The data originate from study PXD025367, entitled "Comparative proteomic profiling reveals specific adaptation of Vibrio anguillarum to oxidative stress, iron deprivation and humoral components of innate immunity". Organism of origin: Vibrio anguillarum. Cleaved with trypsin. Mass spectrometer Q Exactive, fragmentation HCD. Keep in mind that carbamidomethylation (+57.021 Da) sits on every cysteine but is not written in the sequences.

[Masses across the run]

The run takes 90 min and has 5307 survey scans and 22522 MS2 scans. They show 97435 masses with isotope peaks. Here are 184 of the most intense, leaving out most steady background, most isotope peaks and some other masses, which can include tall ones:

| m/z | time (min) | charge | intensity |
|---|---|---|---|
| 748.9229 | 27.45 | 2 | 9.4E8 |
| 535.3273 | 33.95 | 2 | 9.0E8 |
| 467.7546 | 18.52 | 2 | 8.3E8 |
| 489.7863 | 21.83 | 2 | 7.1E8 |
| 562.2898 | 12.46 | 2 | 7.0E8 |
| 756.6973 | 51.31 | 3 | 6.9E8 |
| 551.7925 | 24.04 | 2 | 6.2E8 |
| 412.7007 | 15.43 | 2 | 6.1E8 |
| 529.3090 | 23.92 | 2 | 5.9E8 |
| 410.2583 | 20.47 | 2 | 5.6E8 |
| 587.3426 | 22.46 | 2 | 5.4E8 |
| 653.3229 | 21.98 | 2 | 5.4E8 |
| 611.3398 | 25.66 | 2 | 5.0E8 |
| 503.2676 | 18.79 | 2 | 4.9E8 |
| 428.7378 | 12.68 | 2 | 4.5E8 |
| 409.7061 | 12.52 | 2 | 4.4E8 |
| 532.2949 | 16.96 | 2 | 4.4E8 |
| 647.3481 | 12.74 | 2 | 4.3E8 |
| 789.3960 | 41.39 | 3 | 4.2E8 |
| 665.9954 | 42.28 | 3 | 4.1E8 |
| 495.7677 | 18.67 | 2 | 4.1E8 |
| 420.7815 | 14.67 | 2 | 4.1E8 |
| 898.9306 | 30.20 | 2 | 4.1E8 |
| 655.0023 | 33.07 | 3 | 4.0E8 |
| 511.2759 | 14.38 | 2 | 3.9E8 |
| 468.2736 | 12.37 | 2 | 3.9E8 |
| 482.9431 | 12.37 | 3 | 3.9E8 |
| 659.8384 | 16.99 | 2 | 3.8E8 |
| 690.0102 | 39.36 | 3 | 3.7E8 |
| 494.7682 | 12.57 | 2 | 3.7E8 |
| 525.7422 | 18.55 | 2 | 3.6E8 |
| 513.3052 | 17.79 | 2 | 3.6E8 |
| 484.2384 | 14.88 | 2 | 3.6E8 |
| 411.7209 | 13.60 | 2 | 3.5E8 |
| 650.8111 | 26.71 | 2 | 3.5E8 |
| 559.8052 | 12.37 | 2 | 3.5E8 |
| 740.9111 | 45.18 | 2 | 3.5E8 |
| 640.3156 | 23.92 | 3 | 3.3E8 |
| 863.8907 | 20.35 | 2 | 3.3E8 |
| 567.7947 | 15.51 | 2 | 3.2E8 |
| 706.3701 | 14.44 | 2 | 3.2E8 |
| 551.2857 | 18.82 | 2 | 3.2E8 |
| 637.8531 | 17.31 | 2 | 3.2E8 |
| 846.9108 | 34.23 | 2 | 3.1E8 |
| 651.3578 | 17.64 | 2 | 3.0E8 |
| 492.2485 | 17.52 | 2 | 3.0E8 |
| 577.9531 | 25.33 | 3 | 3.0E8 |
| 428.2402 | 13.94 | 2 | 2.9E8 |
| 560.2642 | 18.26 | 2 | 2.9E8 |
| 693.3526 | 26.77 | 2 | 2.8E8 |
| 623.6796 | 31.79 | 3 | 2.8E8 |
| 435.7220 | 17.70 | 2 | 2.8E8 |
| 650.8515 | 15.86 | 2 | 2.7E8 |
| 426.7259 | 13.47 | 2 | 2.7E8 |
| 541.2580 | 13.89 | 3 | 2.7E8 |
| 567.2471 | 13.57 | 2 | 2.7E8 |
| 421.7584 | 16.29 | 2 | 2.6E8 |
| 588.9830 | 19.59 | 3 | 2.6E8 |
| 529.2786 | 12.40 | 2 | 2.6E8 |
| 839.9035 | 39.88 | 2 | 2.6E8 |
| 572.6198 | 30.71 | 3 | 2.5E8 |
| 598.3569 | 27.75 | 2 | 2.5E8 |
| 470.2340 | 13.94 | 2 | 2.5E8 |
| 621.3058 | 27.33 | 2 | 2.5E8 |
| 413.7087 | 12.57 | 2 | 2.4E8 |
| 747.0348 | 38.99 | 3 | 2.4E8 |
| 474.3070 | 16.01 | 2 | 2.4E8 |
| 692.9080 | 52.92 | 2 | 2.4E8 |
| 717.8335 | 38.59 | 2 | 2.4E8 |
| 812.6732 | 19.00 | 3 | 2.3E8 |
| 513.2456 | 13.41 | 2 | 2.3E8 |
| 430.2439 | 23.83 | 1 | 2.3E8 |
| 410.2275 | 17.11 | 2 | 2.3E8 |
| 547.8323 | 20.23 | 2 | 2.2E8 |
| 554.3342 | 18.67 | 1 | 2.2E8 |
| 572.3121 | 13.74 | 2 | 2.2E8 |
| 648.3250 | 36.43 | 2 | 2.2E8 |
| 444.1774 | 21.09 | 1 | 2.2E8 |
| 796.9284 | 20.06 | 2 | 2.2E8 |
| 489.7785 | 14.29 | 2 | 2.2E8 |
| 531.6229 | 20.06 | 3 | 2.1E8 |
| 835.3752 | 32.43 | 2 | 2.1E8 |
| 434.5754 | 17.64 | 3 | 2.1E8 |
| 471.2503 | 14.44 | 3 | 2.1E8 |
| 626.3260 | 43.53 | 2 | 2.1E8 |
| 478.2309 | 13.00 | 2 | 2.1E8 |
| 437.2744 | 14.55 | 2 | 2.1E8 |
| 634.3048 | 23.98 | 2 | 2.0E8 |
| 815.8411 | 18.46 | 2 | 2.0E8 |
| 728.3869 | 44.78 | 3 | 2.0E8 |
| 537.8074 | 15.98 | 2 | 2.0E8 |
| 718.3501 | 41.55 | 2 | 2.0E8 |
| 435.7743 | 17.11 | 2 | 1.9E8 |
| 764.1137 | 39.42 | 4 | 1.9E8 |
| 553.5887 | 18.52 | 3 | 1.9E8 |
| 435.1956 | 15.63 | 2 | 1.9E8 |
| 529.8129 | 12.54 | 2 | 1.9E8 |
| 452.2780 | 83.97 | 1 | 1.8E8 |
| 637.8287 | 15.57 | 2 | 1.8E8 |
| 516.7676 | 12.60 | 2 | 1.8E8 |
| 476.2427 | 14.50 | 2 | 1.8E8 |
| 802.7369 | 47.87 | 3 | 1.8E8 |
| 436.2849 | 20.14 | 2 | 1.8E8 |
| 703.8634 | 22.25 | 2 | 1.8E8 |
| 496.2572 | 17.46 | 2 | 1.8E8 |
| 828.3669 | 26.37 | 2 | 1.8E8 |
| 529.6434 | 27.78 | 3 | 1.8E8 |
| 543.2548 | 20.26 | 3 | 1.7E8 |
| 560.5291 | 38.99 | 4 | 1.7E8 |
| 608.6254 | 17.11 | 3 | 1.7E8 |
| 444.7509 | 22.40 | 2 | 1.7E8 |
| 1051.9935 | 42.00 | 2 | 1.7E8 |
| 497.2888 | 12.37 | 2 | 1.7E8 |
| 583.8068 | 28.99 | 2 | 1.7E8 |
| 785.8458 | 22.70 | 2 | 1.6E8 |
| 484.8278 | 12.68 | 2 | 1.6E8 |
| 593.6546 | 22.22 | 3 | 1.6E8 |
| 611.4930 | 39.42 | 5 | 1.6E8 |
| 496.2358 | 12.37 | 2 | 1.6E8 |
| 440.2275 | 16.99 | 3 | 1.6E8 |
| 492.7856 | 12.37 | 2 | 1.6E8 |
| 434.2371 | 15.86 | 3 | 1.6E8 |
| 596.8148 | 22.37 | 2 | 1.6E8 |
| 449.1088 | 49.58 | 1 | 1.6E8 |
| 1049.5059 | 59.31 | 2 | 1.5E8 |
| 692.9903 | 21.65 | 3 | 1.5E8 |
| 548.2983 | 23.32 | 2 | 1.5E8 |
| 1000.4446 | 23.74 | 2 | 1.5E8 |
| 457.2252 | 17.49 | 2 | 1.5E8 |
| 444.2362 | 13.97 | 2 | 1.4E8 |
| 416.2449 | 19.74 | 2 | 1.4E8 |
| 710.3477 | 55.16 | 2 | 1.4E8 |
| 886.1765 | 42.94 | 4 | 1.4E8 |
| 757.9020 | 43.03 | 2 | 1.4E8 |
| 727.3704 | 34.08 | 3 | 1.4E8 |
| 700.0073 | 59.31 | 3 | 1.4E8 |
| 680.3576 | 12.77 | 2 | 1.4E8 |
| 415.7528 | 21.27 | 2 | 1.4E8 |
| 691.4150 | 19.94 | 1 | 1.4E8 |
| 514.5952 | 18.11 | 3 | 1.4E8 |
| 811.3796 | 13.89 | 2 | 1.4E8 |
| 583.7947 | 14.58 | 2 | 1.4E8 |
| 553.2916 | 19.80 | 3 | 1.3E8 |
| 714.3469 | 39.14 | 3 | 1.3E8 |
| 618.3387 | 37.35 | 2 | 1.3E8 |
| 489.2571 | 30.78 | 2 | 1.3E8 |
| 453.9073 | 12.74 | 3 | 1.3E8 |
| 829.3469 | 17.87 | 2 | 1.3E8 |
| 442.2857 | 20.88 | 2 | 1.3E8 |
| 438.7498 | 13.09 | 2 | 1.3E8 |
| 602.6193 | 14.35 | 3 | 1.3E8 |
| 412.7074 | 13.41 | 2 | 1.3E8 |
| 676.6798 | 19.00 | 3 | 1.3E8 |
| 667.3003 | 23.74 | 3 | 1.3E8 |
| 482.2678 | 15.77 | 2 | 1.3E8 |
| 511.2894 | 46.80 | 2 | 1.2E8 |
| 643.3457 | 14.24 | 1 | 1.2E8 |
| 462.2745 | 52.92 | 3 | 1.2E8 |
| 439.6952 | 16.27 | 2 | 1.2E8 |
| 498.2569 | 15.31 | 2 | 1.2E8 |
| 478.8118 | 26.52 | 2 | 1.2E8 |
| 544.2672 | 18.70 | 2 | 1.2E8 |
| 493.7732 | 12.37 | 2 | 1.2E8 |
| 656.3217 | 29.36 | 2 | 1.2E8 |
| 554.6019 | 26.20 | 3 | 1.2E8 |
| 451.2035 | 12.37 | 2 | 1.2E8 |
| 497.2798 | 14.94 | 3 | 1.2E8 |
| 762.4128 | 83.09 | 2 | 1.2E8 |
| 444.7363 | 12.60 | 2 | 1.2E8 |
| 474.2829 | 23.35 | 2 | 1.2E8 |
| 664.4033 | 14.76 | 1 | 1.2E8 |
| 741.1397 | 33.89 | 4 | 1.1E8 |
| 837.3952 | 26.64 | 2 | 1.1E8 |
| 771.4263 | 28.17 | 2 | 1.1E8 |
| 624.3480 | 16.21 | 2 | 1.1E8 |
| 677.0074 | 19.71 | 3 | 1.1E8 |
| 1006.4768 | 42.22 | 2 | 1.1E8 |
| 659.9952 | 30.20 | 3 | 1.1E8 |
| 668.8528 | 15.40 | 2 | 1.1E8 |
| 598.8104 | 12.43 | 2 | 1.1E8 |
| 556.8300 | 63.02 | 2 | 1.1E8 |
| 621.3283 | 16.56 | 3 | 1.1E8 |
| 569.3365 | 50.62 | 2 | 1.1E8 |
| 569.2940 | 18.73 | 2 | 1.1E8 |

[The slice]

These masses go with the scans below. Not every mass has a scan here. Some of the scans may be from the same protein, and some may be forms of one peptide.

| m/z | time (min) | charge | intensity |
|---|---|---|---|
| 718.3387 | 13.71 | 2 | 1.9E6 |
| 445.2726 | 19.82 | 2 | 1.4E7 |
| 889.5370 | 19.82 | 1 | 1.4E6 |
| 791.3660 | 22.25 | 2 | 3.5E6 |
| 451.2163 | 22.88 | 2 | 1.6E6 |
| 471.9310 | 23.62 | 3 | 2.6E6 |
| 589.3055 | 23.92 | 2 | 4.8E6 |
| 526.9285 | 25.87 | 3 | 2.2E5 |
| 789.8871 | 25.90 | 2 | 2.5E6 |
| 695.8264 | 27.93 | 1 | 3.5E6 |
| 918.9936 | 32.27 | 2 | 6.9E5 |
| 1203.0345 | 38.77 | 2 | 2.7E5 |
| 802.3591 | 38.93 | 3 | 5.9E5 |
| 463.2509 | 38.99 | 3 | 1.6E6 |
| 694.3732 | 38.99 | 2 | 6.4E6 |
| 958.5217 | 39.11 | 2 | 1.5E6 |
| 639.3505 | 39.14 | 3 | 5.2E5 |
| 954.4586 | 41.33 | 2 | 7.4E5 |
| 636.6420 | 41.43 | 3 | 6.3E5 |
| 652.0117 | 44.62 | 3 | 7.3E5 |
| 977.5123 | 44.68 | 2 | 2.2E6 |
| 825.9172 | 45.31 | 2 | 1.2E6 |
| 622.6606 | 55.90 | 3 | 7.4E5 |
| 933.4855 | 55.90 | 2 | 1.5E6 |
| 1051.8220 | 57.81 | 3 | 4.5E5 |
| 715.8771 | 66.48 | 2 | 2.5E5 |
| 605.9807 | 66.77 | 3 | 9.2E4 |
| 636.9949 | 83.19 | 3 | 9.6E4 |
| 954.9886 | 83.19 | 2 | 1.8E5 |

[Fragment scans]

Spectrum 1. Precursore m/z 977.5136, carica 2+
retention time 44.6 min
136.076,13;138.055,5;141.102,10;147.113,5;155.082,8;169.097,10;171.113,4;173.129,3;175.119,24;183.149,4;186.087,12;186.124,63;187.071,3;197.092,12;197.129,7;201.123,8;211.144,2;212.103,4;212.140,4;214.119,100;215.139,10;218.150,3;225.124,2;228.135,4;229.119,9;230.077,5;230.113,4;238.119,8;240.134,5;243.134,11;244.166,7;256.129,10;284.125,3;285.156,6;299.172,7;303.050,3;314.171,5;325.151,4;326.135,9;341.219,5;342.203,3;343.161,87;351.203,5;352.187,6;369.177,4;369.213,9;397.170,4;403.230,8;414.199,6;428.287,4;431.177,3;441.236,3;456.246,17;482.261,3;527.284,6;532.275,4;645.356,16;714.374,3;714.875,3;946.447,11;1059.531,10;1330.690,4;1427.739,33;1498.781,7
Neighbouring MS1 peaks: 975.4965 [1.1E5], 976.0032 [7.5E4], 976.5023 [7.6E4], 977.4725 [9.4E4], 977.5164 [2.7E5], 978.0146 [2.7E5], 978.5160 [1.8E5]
Matched peaks: 175.119: y1 | 403.230: y3 | 532.275: y4 | 645.356: y5 | 946.447: y8 | 1059.531: y9 | 1330.690: y12 | 1427.739: y13 | 714.374: y13++ | 1498.781: y14 | 214.119: b2 | 343.161: b3 | 456.246: b4 | 527.284: b5 | 197.092: b2-NH3 | 325.151: b3-H2O | 326.135: b3-NH3 | 186.124: a2 | 141.102: internal AP-CO | 155.082: internal PG | 169.097: internal AP | 171.113: internal IG | 187.071: internal GE | 197.129: internal TI-H2O | 201.123: internal VE-CO | 215.139: internal TI | 225.124: internal EI-H2O | 229.119: internal VE | 238.119: internal PGT-H2O | 243.134: internal EI | 256.129: internal PGT | 314.171: internal EIA | 342.203: internal VEI | 369.213: internal PGTI | 714.875: y13++ 13C
Candidates:
* NVEIAPGTIIGEDLELDR (high, 99%)

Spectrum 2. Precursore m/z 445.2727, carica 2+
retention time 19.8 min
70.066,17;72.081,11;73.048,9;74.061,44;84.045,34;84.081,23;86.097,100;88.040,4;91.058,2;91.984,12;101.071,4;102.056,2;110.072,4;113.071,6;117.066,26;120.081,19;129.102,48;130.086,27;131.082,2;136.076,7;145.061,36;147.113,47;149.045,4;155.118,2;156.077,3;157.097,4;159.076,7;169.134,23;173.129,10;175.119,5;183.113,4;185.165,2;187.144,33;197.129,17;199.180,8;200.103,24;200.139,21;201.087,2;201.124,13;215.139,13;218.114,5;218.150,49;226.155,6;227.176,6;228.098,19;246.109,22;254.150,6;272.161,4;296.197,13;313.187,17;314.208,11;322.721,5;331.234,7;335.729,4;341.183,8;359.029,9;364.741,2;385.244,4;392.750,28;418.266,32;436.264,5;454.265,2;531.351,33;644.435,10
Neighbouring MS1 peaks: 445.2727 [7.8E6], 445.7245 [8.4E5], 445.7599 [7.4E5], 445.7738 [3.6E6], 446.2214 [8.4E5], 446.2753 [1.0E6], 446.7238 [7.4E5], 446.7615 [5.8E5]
Matched peaks: 147.113: y1 | 218.150: y2 | 331.234: y3 | 418.266: y4 | 531.351: y5 | 644.435: y6 | 322.721: y6++ | 145.061: b2 | 246.109: b3 | 129.102: y1-H2O | 130.086: y1-NH3 | 200.139: y2-H2O | 201.124: y2-NH3 | 314.208: y3-NH3 | 392.750: y8-H2O++ | 228.098: b3-H2O | 341.183: b4-H2O | 454.265: b5-H2O | 117.066: a2 | 218.114: a3 | 436.264: prec-H2O++ | 131.082: internal GT-CO | 159.076: internal GT | 187.144: internal TL-CO | 197.129: internal TL-H2O | 199.180: internal LL-CO | 215.139: internal TL | 227.176: internal LL | 254.150: internal GTL-H2O | 272.161: internal GTL | 385.244: internal GTLL | 74.061: Imm-T | 84.081: Imm-K-NH3 | 86.097: Imm-L/I
Candidates:
* SGTLLSIAK (high, 99%)

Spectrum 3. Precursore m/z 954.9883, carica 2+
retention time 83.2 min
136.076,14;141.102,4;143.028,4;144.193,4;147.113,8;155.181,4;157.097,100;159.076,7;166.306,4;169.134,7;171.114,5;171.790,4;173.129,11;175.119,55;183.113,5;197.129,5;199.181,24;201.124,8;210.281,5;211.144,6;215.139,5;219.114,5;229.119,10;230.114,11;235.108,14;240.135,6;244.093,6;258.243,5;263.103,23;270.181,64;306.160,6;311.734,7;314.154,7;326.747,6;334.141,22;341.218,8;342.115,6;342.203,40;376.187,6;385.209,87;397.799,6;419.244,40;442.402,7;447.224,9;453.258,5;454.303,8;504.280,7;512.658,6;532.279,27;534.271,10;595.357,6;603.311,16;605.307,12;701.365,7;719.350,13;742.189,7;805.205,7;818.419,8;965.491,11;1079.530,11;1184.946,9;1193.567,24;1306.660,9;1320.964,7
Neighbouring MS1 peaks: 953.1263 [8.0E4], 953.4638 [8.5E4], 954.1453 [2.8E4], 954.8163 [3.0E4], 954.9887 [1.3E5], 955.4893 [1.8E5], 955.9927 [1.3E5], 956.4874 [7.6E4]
Matched peaks: 175.119: y1 | 306.160: y2 | 419.244: y3 | 534.271: y4 | 605.307: y5 | 719.350: y6 | 818.419: y7 | 965.491: y8 | 1079.530: y9 | 1193.567: y10 | 1306.660: y11 | 157.097: b1 | 270.181: b2 | 385.209: b3 | 532.279: b4 | 603.311: b5 | 504.280: a4 | 201.124: internal ID-CO | 219.114: internal FA | 229.119: internal ID | 235.108: internal DF-CO | 263.103: internal DF | 334.141: internal DFA | 376.187: internal IDF | 447.224: internal IDFA
Candidates:
* (carb)-LIDFALNNFVNADLMR (fairly high, 90%)

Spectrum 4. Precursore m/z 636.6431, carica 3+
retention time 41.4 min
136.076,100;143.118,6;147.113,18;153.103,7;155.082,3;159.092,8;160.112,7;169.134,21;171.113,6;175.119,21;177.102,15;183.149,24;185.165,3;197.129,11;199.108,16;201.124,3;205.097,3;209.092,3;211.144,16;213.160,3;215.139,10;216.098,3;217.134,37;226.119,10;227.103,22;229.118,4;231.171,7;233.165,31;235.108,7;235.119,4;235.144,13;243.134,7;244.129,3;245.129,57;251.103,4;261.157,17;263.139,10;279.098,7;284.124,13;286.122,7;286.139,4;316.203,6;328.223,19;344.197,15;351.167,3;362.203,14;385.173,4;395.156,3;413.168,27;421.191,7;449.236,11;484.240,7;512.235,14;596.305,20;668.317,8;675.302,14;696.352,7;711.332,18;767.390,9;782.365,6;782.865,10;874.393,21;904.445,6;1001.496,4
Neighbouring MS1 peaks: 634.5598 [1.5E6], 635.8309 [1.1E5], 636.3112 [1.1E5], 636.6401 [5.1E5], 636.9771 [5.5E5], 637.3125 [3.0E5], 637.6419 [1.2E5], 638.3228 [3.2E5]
Matched peaks: 147.113: y1 | 362.203: y3 | 449.236: y4 | 596.305: y5 | 711.332: y6 | 874.393: y7 | 261.157: b2 | 244.129: y2-NH3 | 344.197: y3-H2O | 233.165: a2 | 284.124: internal PEG | 286.139: internal GEV | 413.168: internal PEGE | 512.235: internal PEGEV | 675.302: internal PEGEVY | 136.076: Imm-Y
Candidates:
* LFPEGEVYVYDFSTNK (fairly high, 90%)

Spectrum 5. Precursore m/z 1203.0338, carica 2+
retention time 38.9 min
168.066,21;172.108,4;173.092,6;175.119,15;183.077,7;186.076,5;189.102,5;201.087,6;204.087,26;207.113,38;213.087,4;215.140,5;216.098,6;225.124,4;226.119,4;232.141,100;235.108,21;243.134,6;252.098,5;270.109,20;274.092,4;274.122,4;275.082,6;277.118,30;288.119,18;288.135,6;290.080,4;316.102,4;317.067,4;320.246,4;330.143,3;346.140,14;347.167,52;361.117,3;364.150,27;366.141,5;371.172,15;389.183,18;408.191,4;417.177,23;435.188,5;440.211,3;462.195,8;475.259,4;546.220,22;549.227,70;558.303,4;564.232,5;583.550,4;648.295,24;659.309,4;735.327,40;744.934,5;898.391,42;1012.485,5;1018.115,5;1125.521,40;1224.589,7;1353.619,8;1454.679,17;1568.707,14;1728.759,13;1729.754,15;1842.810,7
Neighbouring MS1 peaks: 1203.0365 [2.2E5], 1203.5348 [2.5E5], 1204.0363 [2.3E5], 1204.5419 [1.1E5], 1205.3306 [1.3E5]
Matched peaks: 175.119: y1 | 232.141: y2 | 347.167: y3 | 462.195: y4 | 549.227: y5 | 648.295: y6 | 735.327: y7 | 898.391: y8 | 1125.521: y10 | 1224.589: y11 | 1353.619: y12 | 1454.679: y13 | 1568.707: y14 | 1728.759: y15 | 201.087: b2 | 288.119: b3 | 435.188: b4 | 564.232: b5 | 330.143: y3-NH3 | 183.077: b2-H2O | 270.109: b3-H2O | 417.177: b4-H2O | 546.220: b5-H2O | 659.309: b6-H2O | 173.092: a2 | 207.113: internal SF-CO | 215.140: internal EL-CO | 216.098: internal NT | 225.124: internal EL-H2O | 235.108: internal SF | 243.134: internal EL | 274.122: internal LC | 275.082: internal CN | 277.118: internal FE | 346.140: internal SFE-H2O | 364.150: internal SFE | 1729.754: y15 13C
Candidates:
* EASFELCNTEVNIYSVSDDGR (high, 99%)

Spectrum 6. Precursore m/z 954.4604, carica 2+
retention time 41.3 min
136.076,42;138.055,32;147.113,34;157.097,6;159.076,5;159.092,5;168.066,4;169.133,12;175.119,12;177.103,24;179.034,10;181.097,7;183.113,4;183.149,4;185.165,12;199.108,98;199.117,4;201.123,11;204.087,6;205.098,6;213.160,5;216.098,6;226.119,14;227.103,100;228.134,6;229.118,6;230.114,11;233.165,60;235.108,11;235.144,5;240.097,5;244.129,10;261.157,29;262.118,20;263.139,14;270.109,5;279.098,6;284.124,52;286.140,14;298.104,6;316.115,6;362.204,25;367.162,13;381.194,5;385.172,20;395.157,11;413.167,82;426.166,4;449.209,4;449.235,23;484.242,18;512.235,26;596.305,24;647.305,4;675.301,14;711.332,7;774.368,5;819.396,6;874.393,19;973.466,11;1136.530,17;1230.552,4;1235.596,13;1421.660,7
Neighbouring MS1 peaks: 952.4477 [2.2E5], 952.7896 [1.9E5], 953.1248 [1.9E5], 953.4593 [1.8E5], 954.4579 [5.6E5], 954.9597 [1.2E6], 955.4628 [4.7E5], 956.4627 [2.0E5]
The same neutral mass as scan 4, at another charge and at about the same time. Recurring here: that scan's b2, y1, y3, y4, y5, y6 and y7.
Matched peaks: 147.113: y1 | 362.204: y3 | 449.235: y4 | 596.305: y5 | 711.332: y6 | 874.393: y7 | 973.466: y8 | 1136.530: y9 | 1235.596: y10 | 1421.660: y12 | 261.157: b2 | 244.129: y2-NH3 | 233.165: a2 | 284.124: internal PEG | 286.140: internal GEV | 298.104: internal EGE-H2O | 316.115: internal EGE | 413.167: internal PEGE | 426.166: internal YDF | 512.235: internal PEGEV | 675.301: internal PEGEVY | 136.076: Imm-Y
Candidates:
* LFPEGEVYVYDFSTNK (high, 99%)

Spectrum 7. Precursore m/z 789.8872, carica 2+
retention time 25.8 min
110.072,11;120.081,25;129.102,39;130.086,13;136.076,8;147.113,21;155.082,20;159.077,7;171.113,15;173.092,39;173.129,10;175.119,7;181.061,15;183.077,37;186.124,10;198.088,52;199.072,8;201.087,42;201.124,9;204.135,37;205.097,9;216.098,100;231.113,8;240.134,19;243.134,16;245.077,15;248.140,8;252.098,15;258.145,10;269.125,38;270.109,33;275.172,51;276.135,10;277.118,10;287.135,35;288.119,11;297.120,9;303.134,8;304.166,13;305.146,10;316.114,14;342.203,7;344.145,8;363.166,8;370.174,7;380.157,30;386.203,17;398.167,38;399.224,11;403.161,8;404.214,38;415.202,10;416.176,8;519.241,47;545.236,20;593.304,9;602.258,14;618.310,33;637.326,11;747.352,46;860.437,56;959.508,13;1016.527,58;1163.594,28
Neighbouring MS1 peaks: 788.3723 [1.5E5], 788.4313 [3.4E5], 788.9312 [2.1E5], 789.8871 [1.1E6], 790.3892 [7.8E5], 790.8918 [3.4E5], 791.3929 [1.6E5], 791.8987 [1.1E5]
Matched peaks: 147.113: y1 | 204.135: y2 | 275.172: y3 | 404.214: y4 | 519.241: y5 | 618.310: y6 | 747.352: y7 | 860.437: y8 | 959.508: y9 | 1016.527: y10 | 1163.594: y11 | 201.087: b2 | 288.119: b3 | 416.176: b4 | 129.102: y1-H2O | 130.086: y1-NH3 | 186.124: y2-H2O | 258.145: y3-NH3 | 386.203: y4-H2O | 637.326: y12-H2O++ | 183.077: b2-H2O | 270.109: b3-H2O | 398.167: b4-H2O | 545.236: b5-H2O | 602.258: b6-H2O | 173.092: a2 | 159.077: internal AS | 198.088: internal SQ-H2O | 205.097: internal FG | 216.098: internal SQ | 243.134: internal IE | 245.077: internal DE | 248.140: internal QF-CO | 269.125: internal ASQ-H2O | 276.135: internal QF | 287.135: internal ASQ | 304.166: internal FGV | 316.114: internal DEA | 342.203: internal VIE | 344.145: internal EVD | 363.166: internal SQF | 399.224: internal GVIE | 120.081: Imm-F
Candidates:
* EASQFGVIEVDEAGK (high, 99%)

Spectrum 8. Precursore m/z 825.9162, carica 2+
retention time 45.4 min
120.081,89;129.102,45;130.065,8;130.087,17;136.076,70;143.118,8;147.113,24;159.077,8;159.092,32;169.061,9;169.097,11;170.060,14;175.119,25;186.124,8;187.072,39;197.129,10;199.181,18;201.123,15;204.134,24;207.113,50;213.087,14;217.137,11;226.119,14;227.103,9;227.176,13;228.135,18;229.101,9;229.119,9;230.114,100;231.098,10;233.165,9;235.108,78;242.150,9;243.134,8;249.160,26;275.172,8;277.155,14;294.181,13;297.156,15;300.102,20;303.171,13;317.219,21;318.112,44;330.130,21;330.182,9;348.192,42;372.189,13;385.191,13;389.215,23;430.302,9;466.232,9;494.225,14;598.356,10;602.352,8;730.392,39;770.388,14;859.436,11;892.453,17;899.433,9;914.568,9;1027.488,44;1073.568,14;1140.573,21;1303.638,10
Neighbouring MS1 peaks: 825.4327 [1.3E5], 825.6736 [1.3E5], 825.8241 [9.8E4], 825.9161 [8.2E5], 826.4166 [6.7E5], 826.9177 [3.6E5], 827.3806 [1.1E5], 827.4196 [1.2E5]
Matched peaks: 147.113: y1 | 204.134: y2 | 275.172: y3 | 389.215: y4 | 730.392: y7 | 859.436: y8 | 1073.568: y10 | 187.072: b2 | 318.112: b3 | 129.102: y1-H2O | 130.087: y1-NH3 | 186.124: y2-H2O | 372.189: y4-NH3 | 169.061: b2-H2O | 300.102: b3-H2O | 159.077: a2 | 120.081: Imm-F
Candidates:
* EGMIFTIEPMINAGK (high, 99%)

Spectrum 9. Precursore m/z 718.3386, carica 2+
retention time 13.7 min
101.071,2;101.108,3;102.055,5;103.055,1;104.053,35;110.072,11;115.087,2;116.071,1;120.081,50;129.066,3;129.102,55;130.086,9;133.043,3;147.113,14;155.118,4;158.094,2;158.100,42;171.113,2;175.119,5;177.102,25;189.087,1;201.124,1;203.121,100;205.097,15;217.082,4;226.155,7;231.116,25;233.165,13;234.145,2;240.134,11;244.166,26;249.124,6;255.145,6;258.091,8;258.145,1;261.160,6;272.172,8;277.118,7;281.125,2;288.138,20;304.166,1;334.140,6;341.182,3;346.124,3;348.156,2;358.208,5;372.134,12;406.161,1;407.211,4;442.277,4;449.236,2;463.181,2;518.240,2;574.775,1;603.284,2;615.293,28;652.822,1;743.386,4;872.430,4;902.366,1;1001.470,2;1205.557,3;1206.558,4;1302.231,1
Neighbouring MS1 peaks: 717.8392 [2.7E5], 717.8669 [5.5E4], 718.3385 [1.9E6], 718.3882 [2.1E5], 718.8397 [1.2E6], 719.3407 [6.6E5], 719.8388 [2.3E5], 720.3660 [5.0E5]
Matched peaks: 147.113: y1 | 244.166: y2 | 358.208: y3 | 518.240: y4 | 615.293: y5 | 743.386: y6 | 872.430: y7 | 1001.470: y8 | 574.775: y9++ | 1205.557: y10 | 603.284: y10++ | 652.822: y11++ | 231.116: b2 | 288.138: b3 | 129.102: y1-H2O | 130.086: y1-NH3 | 226.155: y2-H2O | 341.182: y3-NH3 | 203.121: a2 | 177.102: internal GF-CO | 205.097: internal GF | 240.134: internal EK-H2O | 249.124: internal FE-CO | 258.091: internal PC | 258.145: internal EK | 277.118: internal FE | 304.166: internal VGF | 334.140: internal GFE | 372.134: internal PCN | 406.161: internal FEE | 463.181: internal GFEE | 101.108: Imm-K | 102.055: Imm-E | 104.053: Imm-M | 120.081: Imm-F | 133.043: Imm-C(cam) | 1206.558: y10 13C
Candidates:
* MVGFEEKPCNPK (high, 99%)

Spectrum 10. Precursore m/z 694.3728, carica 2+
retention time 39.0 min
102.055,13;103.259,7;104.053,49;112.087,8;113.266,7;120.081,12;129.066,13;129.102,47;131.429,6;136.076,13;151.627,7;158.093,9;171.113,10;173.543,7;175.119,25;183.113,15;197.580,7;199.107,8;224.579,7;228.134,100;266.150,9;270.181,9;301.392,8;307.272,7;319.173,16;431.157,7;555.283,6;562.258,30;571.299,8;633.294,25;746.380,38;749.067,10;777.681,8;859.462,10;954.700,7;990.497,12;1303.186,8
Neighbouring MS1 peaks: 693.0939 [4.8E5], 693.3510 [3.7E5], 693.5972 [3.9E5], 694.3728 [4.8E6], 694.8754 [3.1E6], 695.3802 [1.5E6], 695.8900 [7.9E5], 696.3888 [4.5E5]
Matched peaks: 175.119: y1 | 319.173: y3 | 562.258: y6 | 633.294: y7 | 746.380: y8 | 859.462: y9 | 990.497: y10 | 129.066: b2 | 228.134: b3 | 158.093: y1-NH3 | 171.113: internal LG | 270.181: internal GVL | 102.055: Imm-E | 104.053: Imm-M | 112.087: Imm-R-NH3
Candidates:
* AGVLGMILAGGEGSR (high, 99%)

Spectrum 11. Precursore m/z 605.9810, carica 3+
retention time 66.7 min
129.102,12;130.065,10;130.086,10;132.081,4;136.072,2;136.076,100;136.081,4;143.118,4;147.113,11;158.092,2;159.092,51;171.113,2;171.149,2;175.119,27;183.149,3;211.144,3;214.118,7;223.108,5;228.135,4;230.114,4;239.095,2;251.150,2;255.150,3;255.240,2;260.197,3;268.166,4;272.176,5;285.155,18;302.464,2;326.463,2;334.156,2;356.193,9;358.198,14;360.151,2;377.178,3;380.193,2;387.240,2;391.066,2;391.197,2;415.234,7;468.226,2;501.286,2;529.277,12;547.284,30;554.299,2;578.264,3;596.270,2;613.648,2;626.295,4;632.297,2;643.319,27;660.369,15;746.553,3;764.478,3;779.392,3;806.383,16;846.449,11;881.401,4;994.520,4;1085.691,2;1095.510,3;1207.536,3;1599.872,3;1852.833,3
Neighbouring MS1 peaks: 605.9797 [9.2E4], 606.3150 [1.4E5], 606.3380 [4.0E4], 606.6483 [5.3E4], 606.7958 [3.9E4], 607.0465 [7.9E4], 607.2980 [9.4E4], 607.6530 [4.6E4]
Matched peaks: none made
Candidates: no reliable match

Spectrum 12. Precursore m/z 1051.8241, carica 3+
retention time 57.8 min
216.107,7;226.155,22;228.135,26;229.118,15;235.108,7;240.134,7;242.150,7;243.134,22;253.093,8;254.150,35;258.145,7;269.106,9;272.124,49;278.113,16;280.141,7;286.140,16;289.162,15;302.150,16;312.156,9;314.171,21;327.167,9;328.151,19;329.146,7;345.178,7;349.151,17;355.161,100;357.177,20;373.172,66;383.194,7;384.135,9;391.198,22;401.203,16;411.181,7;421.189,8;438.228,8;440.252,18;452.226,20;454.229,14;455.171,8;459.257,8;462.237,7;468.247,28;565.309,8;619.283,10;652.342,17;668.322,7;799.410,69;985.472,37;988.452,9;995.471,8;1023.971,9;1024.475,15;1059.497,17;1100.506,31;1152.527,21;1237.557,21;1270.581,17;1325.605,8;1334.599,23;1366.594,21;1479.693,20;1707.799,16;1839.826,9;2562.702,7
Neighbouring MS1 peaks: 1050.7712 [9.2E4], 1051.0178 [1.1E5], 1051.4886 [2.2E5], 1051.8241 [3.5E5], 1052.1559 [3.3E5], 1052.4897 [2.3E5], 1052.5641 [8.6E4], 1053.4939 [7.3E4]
Matched peaks: 289.162: y2 | 452.226: y3 | 565.309: y4 | 652.342: y5 | 799.410: y6 | 985.472: y8 | 1100.506: y9 | 1237.557: y10 | 619.283: y10++ | 1366.594: y11 | 1479.693: y12 | 1707.799: y14 | 988.452: y16++ | 1023.971: y17++ | 1059.497: y18++ | 1152.527: y19++ | 272.124: b3 | 373.172: b4 | 355.161: b4-H2O | 468.247: b5-H2O | 668.322: b7-H2O | 345.178: a4 | 229.118: internal DL | 235.108: internal AY | 240.134: internal VGT-H2O | 243.134: internal IE | 253.093: internal HD | 258.145: internal VGT | 269.106: internal HM | 278.113: internal YN | 280.141: internal AAH | 314.171: internal IEA | 384.135: internal HMD | 391.198: internal LYN | 401.203: internal GTIE | 411.181: internal AAHM | 421.189: internal AYW | 455.171: internal AHMD | 1024.475: y17++ 13C
Candidates:
* DVGTIEAYWAAHMDLLEHDADFSLYNR as its M+1 isotope (high, 99%)

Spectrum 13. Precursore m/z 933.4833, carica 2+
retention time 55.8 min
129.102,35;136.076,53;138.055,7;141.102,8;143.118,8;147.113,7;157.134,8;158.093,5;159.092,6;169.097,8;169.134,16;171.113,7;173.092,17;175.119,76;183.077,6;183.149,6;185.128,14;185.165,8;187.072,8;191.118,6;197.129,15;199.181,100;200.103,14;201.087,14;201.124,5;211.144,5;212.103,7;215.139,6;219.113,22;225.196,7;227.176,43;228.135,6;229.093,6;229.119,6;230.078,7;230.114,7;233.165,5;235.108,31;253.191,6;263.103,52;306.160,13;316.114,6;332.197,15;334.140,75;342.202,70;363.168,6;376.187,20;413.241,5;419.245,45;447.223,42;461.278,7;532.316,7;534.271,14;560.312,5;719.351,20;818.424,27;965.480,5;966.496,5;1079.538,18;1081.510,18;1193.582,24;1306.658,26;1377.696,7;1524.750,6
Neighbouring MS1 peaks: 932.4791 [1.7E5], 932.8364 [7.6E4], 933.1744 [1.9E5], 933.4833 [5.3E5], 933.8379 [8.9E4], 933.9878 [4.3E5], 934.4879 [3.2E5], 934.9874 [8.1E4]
Against scan 3, the neutral mass is about 43.01 Da lighter. Shared peaks include scan 3's y3, y4, y6, y7, y8, y9, y10 and y11. Moved by the same mass: scan 3's b2 to 227.176, b3 to 342.202, b5 to 560.312.
Matched peaks: 175.119: y1 | 306.160: y2 | 419.245: y3 | 534.271: y4 | 719.351: y6 | 818.424: y7 | 965.480: y8 | 1079.538: y9 | 1193.582: y10 | 1306.658: y11 | 1377.696: y12 | 227.176: b2 | 342.202: b3 | 560.312: b5 | 158.093: y1-NH3 | 199.181: a2 | 532.316: a5 | 157.134: internal AL-CO | 185.128: internal AL | 187.072: internal AD | 191.118: internal FA-CO | 201.124: internal ID-CO | 219.113: internal FA | 228.135: internal LN | 229.093: internal NN | 229.119: internal ID | 235.108: internal DF-CO | 263.103: internal DF | 332.197: internal FAL | 334.140: internal DFA | 376.187: internal IDF | 447.223: internal IDFA
Candidates:
* LIDFALNNFVNADLMR (high, 99%)

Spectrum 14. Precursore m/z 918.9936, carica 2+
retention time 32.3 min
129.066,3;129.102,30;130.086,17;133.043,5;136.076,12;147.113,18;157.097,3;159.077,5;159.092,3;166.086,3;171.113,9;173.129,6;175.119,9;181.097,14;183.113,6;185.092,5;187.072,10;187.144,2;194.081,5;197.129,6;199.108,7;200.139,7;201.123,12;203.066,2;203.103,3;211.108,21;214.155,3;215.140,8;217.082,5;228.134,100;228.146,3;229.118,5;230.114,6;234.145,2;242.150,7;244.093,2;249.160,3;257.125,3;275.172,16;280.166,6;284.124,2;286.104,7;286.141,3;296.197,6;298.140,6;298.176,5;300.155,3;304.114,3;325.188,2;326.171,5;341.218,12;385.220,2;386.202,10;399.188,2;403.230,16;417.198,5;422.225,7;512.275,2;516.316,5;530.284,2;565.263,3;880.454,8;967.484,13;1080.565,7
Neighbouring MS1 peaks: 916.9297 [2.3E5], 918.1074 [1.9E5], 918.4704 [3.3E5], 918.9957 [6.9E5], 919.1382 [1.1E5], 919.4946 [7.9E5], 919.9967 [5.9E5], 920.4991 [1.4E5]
Matched peaks: 147.113: y1 | 275.172: y3 | 403.230: y4 | 516.316: y5 | 880.454: y9 | 967.484: y10 | 1080.565: y11 | 228.134: b2 | 341.218: b3 | 129.102: y1-H2O | 130.086: y1-NH3 | 201.123: y2-NH3 | 385.220: y4-H2O | 386.202: y4-NH3 | 211.108: b2-NH3 | 200.139: a2 | 129.066: internal GA | 187.144: internal IT-CO | 197.129: internal IT-H2O | 203.066: internal DS | 214.155: internal QI-CO | 215.140: internal IT | 217.082: internal TD | 242.150: internal QI | 257.125: internal QGA | 286.104: internal TDS-H2O | 304.114: internal TDS | 417.198: internal ITDS | 136.076: Imm-Y
Candidates:
* VQITDSLISGGSYIQGAK (high, 99%)

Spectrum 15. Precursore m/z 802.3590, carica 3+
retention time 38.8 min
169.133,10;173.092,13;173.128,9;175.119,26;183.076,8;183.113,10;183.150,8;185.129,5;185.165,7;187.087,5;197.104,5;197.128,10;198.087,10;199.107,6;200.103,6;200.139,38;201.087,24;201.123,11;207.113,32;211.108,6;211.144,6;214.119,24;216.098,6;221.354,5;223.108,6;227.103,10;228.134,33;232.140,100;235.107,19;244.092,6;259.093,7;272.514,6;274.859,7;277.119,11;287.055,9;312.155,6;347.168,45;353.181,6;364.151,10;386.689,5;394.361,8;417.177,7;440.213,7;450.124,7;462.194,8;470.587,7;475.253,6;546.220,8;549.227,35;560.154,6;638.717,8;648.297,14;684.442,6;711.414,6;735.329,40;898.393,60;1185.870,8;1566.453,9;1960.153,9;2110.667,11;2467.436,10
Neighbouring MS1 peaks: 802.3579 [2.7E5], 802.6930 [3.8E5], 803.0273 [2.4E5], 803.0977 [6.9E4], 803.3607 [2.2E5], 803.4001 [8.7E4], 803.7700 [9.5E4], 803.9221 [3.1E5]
The same neutral mass as scan 5, in a different charge state and at about the same time. The peaks in common include that scan's y1, y2, y3, y4, y5, y6, y7 and y8.
Matched peaks: 175.119: y1 | 232.140: y2 | 347.168: y3 | 462.194: y4 | 549.227: y5 | 648.297: y6 | 735.329: y7 | 898.393: y8 | 201.087: b2 | 183.076: b2-H2O | 417.177: b4-H2O | 546.220: b5-H2O | 173.092: a2 | 198.087: internal NT-H2O | 200.139: internal NI-CO | 207.113: internal SF-CO | 214.119: internal VN | 216.098: internal NT | 228.134: internal NI | 235.107: internal SF | 277.119: internal FE | 364.151: internal SFE
Candidates:
* EASFELCNTEVNIYSVSDDGR (fairly high, 90%)

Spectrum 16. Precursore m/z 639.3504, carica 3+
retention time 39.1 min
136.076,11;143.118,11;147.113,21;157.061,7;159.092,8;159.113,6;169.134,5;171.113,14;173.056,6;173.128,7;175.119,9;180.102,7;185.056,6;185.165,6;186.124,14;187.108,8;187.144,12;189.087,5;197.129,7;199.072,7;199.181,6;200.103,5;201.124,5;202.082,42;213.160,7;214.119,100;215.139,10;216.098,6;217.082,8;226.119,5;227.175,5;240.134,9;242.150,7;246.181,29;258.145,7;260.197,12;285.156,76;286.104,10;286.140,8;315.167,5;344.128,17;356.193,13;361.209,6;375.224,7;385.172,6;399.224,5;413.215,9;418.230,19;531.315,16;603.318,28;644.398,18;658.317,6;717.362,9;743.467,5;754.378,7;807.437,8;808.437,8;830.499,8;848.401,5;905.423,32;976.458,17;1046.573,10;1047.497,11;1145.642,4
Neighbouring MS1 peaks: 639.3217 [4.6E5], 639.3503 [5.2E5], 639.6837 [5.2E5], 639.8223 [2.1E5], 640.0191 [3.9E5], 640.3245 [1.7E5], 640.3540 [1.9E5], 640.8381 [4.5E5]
Matched peaks: 147.113: y1 | 246.181: y2 | 361.209: y3 | 418.230: y4 | 531.315: y5 | 644.398: y6 | 743.467: y7 | 830.499: y8 | 1046.573: y10 | 1145.642: y11 | 202.082: b2 | 315.167: b3 | 658.317: b7 | 185.056: b2-NH3 | 754.378: b8-NH3 | 242.150: internal IGA | 285.156: internal NIG | 286.140: internal LGD | 356.193: internal NIGA | 399.224: internal ILGD
Candidates:
* SNIGANTLVSESVILGDVK (high, 99%)

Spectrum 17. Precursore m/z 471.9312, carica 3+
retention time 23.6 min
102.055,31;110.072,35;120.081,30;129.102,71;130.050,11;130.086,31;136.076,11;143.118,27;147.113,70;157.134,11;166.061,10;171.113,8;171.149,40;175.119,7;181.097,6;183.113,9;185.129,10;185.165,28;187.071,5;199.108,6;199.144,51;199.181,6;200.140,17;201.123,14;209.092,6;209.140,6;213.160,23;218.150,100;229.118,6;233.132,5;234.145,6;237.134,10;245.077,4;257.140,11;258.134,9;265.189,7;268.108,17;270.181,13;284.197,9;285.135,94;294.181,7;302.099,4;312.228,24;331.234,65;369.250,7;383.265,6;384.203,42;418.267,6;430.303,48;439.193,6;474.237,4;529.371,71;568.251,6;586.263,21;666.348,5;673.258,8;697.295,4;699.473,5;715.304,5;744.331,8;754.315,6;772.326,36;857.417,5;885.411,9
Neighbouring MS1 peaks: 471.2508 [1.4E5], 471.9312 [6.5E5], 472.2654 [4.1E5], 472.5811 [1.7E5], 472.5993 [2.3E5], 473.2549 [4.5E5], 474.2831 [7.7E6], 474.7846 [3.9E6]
Matched peaks: 147.113: y1 | 218.150: y2 | 331.234: y3 | 430.303: y4 | 529.371: y5 | 265.189: y5++ | 699.473: y7 | 285.135: b2 | 384.203: b3 | 586.263: b5 | 715.304: b6 | 772.326: b7 | 885.411: b8 | 129.102: y1-H2O | 130.086: y1-NH3 | 200.140: y2-H2O | 201.123: y2-NH3 | 568.251: b5-H2O | 697.295: b6-H2O | 754.315: b7-H2O | 257.140: a2 | 744.331: a7 | 857.417: a8 | 143.118: internal GI-CO | 157.134: internal IA-CO | 171.113: internal GI | 171.149: internal VV-CO | 185.129: internal IA | 185.165: internal IV-CO | 187.071: internal EG | 199.144: internal VV | 209.140: internal HV-CO | 213.160: internal IV | 237.134: internal HV | 245.077: internal DE | 270.181: internal GIV | 284.197: internal VIA | 302.099: internal DEG | 312.228: internal IVV | 369.250: internal GIVV | 383.265: internal VVIA | 439.193: internal HVSD | 102.055: Imm-E | 110.072: Imm-H | 120.081: Imm-F
Candidates:
* FHVSDEGIVVIAK (high, 99%)

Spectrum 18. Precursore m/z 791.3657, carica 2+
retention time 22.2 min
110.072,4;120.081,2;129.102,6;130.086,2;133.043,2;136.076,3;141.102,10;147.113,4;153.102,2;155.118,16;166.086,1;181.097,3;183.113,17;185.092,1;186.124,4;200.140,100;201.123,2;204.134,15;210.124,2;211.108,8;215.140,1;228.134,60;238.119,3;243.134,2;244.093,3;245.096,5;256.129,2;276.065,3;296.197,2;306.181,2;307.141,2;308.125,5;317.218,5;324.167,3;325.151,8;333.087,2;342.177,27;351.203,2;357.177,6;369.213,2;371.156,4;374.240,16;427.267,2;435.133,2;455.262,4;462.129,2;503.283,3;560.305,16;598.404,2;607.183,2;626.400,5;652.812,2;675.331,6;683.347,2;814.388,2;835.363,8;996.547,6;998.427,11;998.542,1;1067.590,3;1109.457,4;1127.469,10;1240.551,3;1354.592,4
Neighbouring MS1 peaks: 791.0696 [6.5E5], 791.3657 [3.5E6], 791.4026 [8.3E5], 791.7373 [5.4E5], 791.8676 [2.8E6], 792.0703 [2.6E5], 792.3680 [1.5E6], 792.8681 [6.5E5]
Matched peaks: 147.113: y1 | 204.134: y2 | 317.218: y3 | 374.240: y4 | 503.283: y5 | 560.305: y6 | 675.331: y7 | 835.363: y8 | 998.427: y9 | 1127.469: y10 | 1240.551: y11 | 1354.592: y12 | 228.134: b2 | 342.177: b3 | 455.262: b4 | 129.102: y1-H2O | 130.086: y1-NH3 | 186.124: y2-H2O | 1109.457: y10-H2O | 210.124: b2-H2O | 211.108: b2-NH3 | 324.167: b3-H2O | 325.151: b3-NH3 | 200.140: a2 | 427.267: a4 | 215.140: internal IE-CO | 243.134: internal IE | 244.093: internal GEG | 276.065: internal CD | 333.087: internal CDG | 357.177: internal NIE | 462.129: internal CDGE | 133.043: Imm-C(cam) | 136.076: Imm-Y
Candidates:
* NINIEYCDGEGLGK (high, 99%)
Looks chimeric with: RVVISAPSADAPM(ox)FVMGVNHEK (3+, m/z 791.07): 626.400: b6 | 683.347: y6 | 814.388: y7 | 996.547: b10 | 1067.590: b11

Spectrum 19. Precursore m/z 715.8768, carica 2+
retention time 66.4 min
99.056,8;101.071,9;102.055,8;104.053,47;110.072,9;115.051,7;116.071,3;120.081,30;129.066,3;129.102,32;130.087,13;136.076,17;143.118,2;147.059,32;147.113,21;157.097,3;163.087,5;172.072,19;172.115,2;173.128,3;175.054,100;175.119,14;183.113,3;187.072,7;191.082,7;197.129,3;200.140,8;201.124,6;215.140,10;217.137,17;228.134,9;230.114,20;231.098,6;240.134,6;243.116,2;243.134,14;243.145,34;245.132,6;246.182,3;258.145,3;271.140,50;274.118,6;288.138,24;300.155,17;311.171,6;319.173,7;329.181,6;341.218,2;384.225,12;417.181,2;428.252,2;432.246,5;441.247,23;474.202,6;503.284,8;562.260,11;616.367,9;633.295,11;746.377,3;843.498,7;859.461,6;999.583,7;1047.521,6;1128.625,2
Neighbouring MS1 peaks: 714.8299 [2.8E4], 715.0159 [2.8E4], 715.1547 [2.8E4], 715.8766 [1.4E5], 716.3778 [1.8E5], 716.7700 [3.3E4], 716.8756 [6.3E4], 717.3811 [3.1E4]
Compared with scan 10, the neutral mass is about 43.01 Da heavier. Recurring here: that scan's y1, y3, y6, y7, y8 and y9. Shifted by that mass: that scan's b2 to 172.072, b3 to 271.140.
Matched peaks: 175.119: y1 | 319.173: y3 | 562.260: y6 | 633.295: y7 | 746.377: y8 | 859.461: y9 | 1047.521: y11 | 115.051: b1 | 172.072: b2 | 271.140: b3 | 384.225: b4 | 441.247: b5 | 243.145: a3 | 102.055: Imm-E | 104.053: Imm-M
Candidates:
* (carb)-AGVLGMILAGGEGSR (fairly high, 90%)

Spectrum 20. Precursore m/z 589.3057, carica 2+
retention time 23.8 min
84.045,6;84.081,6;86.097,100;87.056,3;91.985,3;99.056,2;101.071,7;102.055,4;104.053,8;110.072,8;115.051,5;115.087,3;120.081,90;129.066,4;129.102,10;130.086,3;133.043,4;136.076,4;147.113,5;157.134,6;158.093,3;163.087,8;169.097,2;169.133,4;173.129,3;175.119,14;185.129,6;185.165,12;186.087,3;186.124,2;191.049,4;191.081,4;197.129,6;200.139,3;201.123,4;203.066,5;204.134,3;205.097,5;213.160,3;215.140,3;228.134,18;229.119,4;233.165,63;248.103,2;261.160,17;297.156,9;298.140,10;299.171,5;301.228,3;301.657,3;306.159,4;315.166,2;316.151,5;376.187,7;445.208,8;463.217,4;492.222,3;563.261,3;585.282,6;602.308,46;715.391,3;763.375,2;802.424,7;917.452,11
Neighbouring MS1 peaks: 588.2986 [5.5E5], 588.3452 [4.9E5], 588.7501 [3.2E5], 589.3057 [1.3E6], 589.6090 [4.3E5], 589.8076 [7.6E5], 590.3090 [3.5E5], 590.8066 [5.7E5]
Matched peaks: 175.119: y1 | 306.159: y2 | 602.308: y5 | 301.657: y5++ | 715.391: y6 | 802.424: y7 | 917.452: y8 | 261.160: b2 | 376.187: b3 | 463.217: b4 | 158.093: y1-NH3 | 585.282: y5-NH3 | 445.208: b4-H2O | 233.165: a2 | 169.097: internal PA | 173.129: internal SI-CO | 201.123: internal SI | 203.066: internal DS | 229.119: internal ID | 297.156: internal PAQ | 298.140: internal IDS-H2O | 316.151: internal IDS | 84.045: Imm-Q-NH3 | 86.097: Imm-L/I | 101.071: Imm-Q | 104.053: Imm-M | 120.081: Imm-F
Candidates:
* FIDSIPAQMR (high, 99%)

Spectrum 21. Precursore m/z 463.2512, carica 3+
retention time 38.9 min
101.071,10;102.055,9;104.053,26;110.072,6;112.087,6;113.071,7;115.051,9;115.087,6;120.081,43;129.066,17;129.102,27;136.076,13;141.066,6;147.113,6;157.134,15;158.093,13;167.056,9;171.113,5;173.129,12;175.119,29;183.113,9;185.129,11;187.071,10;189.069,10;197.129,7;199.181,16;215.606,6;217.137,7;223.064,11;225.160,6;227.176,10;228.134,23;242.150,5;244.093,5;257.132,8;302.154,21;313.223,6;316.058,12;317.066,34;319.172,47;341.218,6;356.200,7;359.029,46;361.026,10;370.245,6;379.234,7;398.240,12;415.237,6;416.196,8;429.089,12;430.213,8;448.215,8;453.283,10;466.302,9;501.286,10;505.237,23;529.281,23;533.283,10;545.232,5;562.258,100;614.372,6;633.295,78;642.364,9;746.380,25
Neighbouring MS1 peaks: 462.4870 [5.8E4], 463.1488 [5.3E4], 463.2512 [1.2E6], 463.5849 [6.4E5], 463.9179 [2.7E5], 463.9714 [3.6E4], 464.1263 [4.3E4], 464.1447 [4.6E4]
The same neutral mass as scan 10, at another charge and at about the same time. Recurring here: that scan's b2, b3, y1, y3, y6, y7 and y8.
Matched peaks: 175.119: y1 | 319.172: y3 | 448.215: y4 | 505.237: y5 | 562.258: y6 | 633.295: y7 | 746.380: y8 | 129.066: b2 | 228.134: b3 | 341.218: b4 | 398.240: b5 | 529.281: b6 | 642.364: b7 | 158.093: y1-NH3 | 215.606: y4-H2O++ | 545.232: y6-NH3 | 101.071: a2 | 313.223: a4 | 370.245: a5 | 501.286: a6 | 614.372: a7 | 115.051: internal GG | 157.134: internal LA-CO | 171.113: internal LG | 185.129: internal LA | 187.071: internal GE | 189.069: internal GM | 199.181: internal IL-CO | 227.176: internal IL | 242.150: internal LAG | 244.093: internal GGE | 302.154: internal LGM | 415.237: internal LGMI | 102.055: Imm-E | 104.053: Imm-M | 112.087: Imm-R-NH3
Candidates:
* AGVLGMILAGGEGSR (high, 99%)

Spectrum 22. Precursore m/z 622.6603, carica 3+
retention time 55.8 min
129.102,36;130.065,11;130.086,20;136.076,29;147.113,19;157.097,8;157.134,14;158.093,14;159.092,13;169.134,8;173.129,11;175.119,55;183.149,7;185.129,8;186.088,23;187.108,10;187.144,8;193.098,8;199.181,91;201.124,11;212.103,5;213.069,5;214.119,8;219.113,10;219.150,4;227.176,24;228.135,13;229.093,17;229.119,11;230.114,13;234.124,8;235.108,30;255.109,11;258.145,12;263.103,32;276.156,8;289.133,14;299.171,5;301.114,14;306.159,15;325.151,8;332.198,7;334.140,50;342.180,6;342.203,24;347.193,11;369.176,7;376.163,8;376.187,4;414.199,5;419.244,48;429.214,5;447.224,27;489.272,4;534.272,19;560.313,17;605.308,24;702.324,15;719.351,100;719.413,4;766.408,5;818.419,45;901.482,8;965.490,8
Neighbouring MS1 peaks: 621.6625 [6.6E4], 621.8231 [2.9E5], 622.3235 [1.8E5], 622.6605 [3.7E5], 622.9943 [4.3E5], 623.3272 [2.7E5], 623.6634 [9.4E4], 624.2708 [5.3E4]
Same neutral mass as scan 13, in a different charge state and at about the same time. The peaks in common include scan 13's b5, y1, y2, y3, y4, y6, y7 and y8.
Matched peaks: 175.119: y1 | 306.159: y2 | 419.244: y3 | 534.272: y4 | 605.308: y5 | 719.351: y6 | 818.419: y7 | 965.490: y8 | 227.176: b2 | 342.203: b3 | 489.272: b4 | 560.313: b5 | 901.482: b8 | 158.093: y1-NH3 | 289.133: y2-NH3 | 702.324: y6-NH3 | 199.181: a2 | 157.134: internal AL-CO | 185.129: internal AL | 186.088: internal NA | 201.124: internal ID-CO | 214.119: internal VN | 219.113: internal FA | 228.135: internal LN | 229.093: internal NN | 229.119: internal ID | 235.108: internal DF-CO | 263.103: internal DF | 299.171: internal ALN | 301.114: internal NAD | 332.198: internal FAL | 334.140: internal DFA | 342.180: internal LNN | 376.163: internal NNF | 376.187: internal IDF | 414.199: internal NADL | 447.224: internal IDFA
Candidates:
* LIDFALNNFVNADLMR (high, 99%)

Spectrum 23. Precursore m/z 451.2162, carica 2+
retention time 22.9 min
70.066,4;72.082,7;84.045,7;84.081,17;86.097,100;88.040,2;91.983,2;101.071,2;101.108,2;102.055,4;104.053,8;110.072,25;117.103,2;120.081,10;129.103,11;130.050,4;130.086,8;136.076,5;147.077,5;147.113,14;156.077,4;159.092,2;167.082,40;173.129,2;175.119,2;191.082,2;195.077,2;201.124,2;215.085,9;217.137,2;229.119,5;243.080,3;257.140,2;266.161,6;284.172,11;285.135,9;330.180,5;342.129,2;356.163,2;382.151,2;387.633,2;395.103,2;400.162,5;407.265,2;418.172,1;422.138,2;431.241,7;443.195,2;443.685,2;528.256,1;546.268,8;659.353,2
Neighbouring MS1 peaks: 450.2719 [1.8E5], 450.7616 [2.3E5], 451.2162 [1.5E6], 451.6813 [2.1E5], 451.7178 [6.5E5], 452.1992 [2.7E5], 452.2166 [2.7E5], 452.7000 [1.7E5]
Matched peaks: 147.113: y1 | 284.172: y2 | 431.241: y3 | 546.268: y4 | 659.353: y5 | 330.180: y5++ | 243.080: b2 | 356.163: b3 | 129.103: y1-H2O | 130.086: y1-NH3 | 266.161: y2-H2O | 528.256: y4-H2O | 84.045: a1 | 215.085: a2 | 201.124: internal LD-CO | 229.119: internal LD | 257.140: internal FH-CO | 285.135: internal FH | 400.162: internal DFH | 84.081: Imm-K-NH3 | 86.097: Imm-L/I | 88.040: Imm-D | 101.071: Imm-Q | 101.108: Imm-K | 104.053: Imm-M | 110.072: Imm-H | 120.081: Imm-F
Candidates:
* (pyro)-QMLDFHK (high, 99%)

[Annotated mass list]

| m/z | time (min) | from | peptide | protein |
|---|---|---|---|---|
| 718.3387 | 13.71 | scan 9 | MVGFEEKPCNPK | glgC |
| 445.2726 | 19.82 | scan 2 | SGTLLSIAK | Lipoprotein (A0A191W2H8) |
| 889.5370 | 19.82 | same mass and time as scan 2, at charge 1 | SGTLLSIAK | Lipoprotein (A0A191W2H8) |
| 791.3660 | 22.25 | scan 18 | NINIEYCDGEGLGK | Lipoprotein (A0A191W2H8) |
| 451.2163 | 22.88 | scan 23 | (pyro)-QMLDFHK | glgC |
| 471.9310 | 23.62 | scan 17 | FHVSDEGIVVIAK | glgC |
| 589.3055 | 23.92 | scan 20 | FIDSIPAQMR | glgC |
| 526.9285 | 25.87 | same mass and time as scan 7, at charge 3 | EASQFGVIEVDEAGK | glgC |
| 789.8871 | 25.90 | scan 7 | EASQFGVIEVDEAGK | glgC |
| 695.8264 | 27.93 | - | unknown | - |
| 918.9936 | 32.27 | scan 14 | VQITDSLISGGSYIQGAK | glgC |
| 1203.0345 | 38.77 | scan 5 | EASFELCNTEVNIYSVSDDGR | Lipoprotein (A0A191W2H8) |
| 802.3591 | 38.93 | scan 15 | EASFELCNTEVNIYSVSDDGR | Lipoprotein (A0A191W2H8) |
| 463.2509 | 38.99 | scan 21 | AGVLGMILAGGEGSR | glgC |
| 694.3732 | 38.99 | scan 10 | AGVLGMILAGGEGSR | glgC |
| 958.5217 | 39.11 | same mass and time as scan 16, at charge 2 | SNIGANTLVSESVILGDVK | glgC |
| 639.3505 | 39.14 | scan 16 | SNIGANTLVSESVILGDVK | glgC |
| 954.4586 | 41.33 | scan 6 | LFPEGEVYVYDFSTNK | glgC |
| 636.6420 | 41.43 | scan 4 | LFPEGEVYVYDFSTNK | glgC |
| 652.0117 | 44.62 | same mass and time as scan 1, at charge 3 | NVEIAPGTIIGEDLELDR | glgC |
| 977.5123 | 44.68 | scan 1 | NVEIAPGTIIGEDLELDR | glgC |
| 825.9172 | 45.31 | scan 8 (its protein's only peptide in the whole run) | EGMIFTIEPMINAGK | map (rests on one peptide) |
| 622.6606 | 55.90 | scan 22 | LIDFALNNFVNADLMR | glgC |
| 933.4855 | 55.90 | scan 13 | LIDFALNNFVNADLMR | glgC |
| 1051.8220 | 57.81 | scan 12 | DVGTIEAYWAAHMDLLEHDADFSLYNR as its M+1 isotope | glgC |
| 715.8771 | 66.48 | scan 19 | (carb)-AGVLGMILAGGEGSR | glgC |
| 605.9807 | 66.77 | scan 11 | unknown | - |
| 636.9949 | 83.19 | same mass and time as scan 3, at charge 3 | (carb)-LIDFALNNFVNADLMR | glgC |
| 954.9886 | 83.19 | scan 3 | (carb)-LIDFALNNFVNADLMR | glgC |

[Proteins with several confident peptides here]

- Scans 1, 3, 4, 6, 7, 9, 10, 12, 13, 14, 16, 17, 19, 20, 21, 22 and 23: 12 peptides of Glucose-1-phosphate adenylyltransferase (glgC, A0A191W395). These scans cover residues 2-16, 37-52, 81-90, 133-139, 156-182, 230-245, 257-283, 307-324, 334-352, 367-384 and 387-399 of its 405 residues.
- Scans 2, 5, 15 and 18: 3 peptides of Lipoprotein (DYL72_12355, A0A191W2H8). These scans cover residues 29-49, 73-86 and 100-108 of its 108 residues.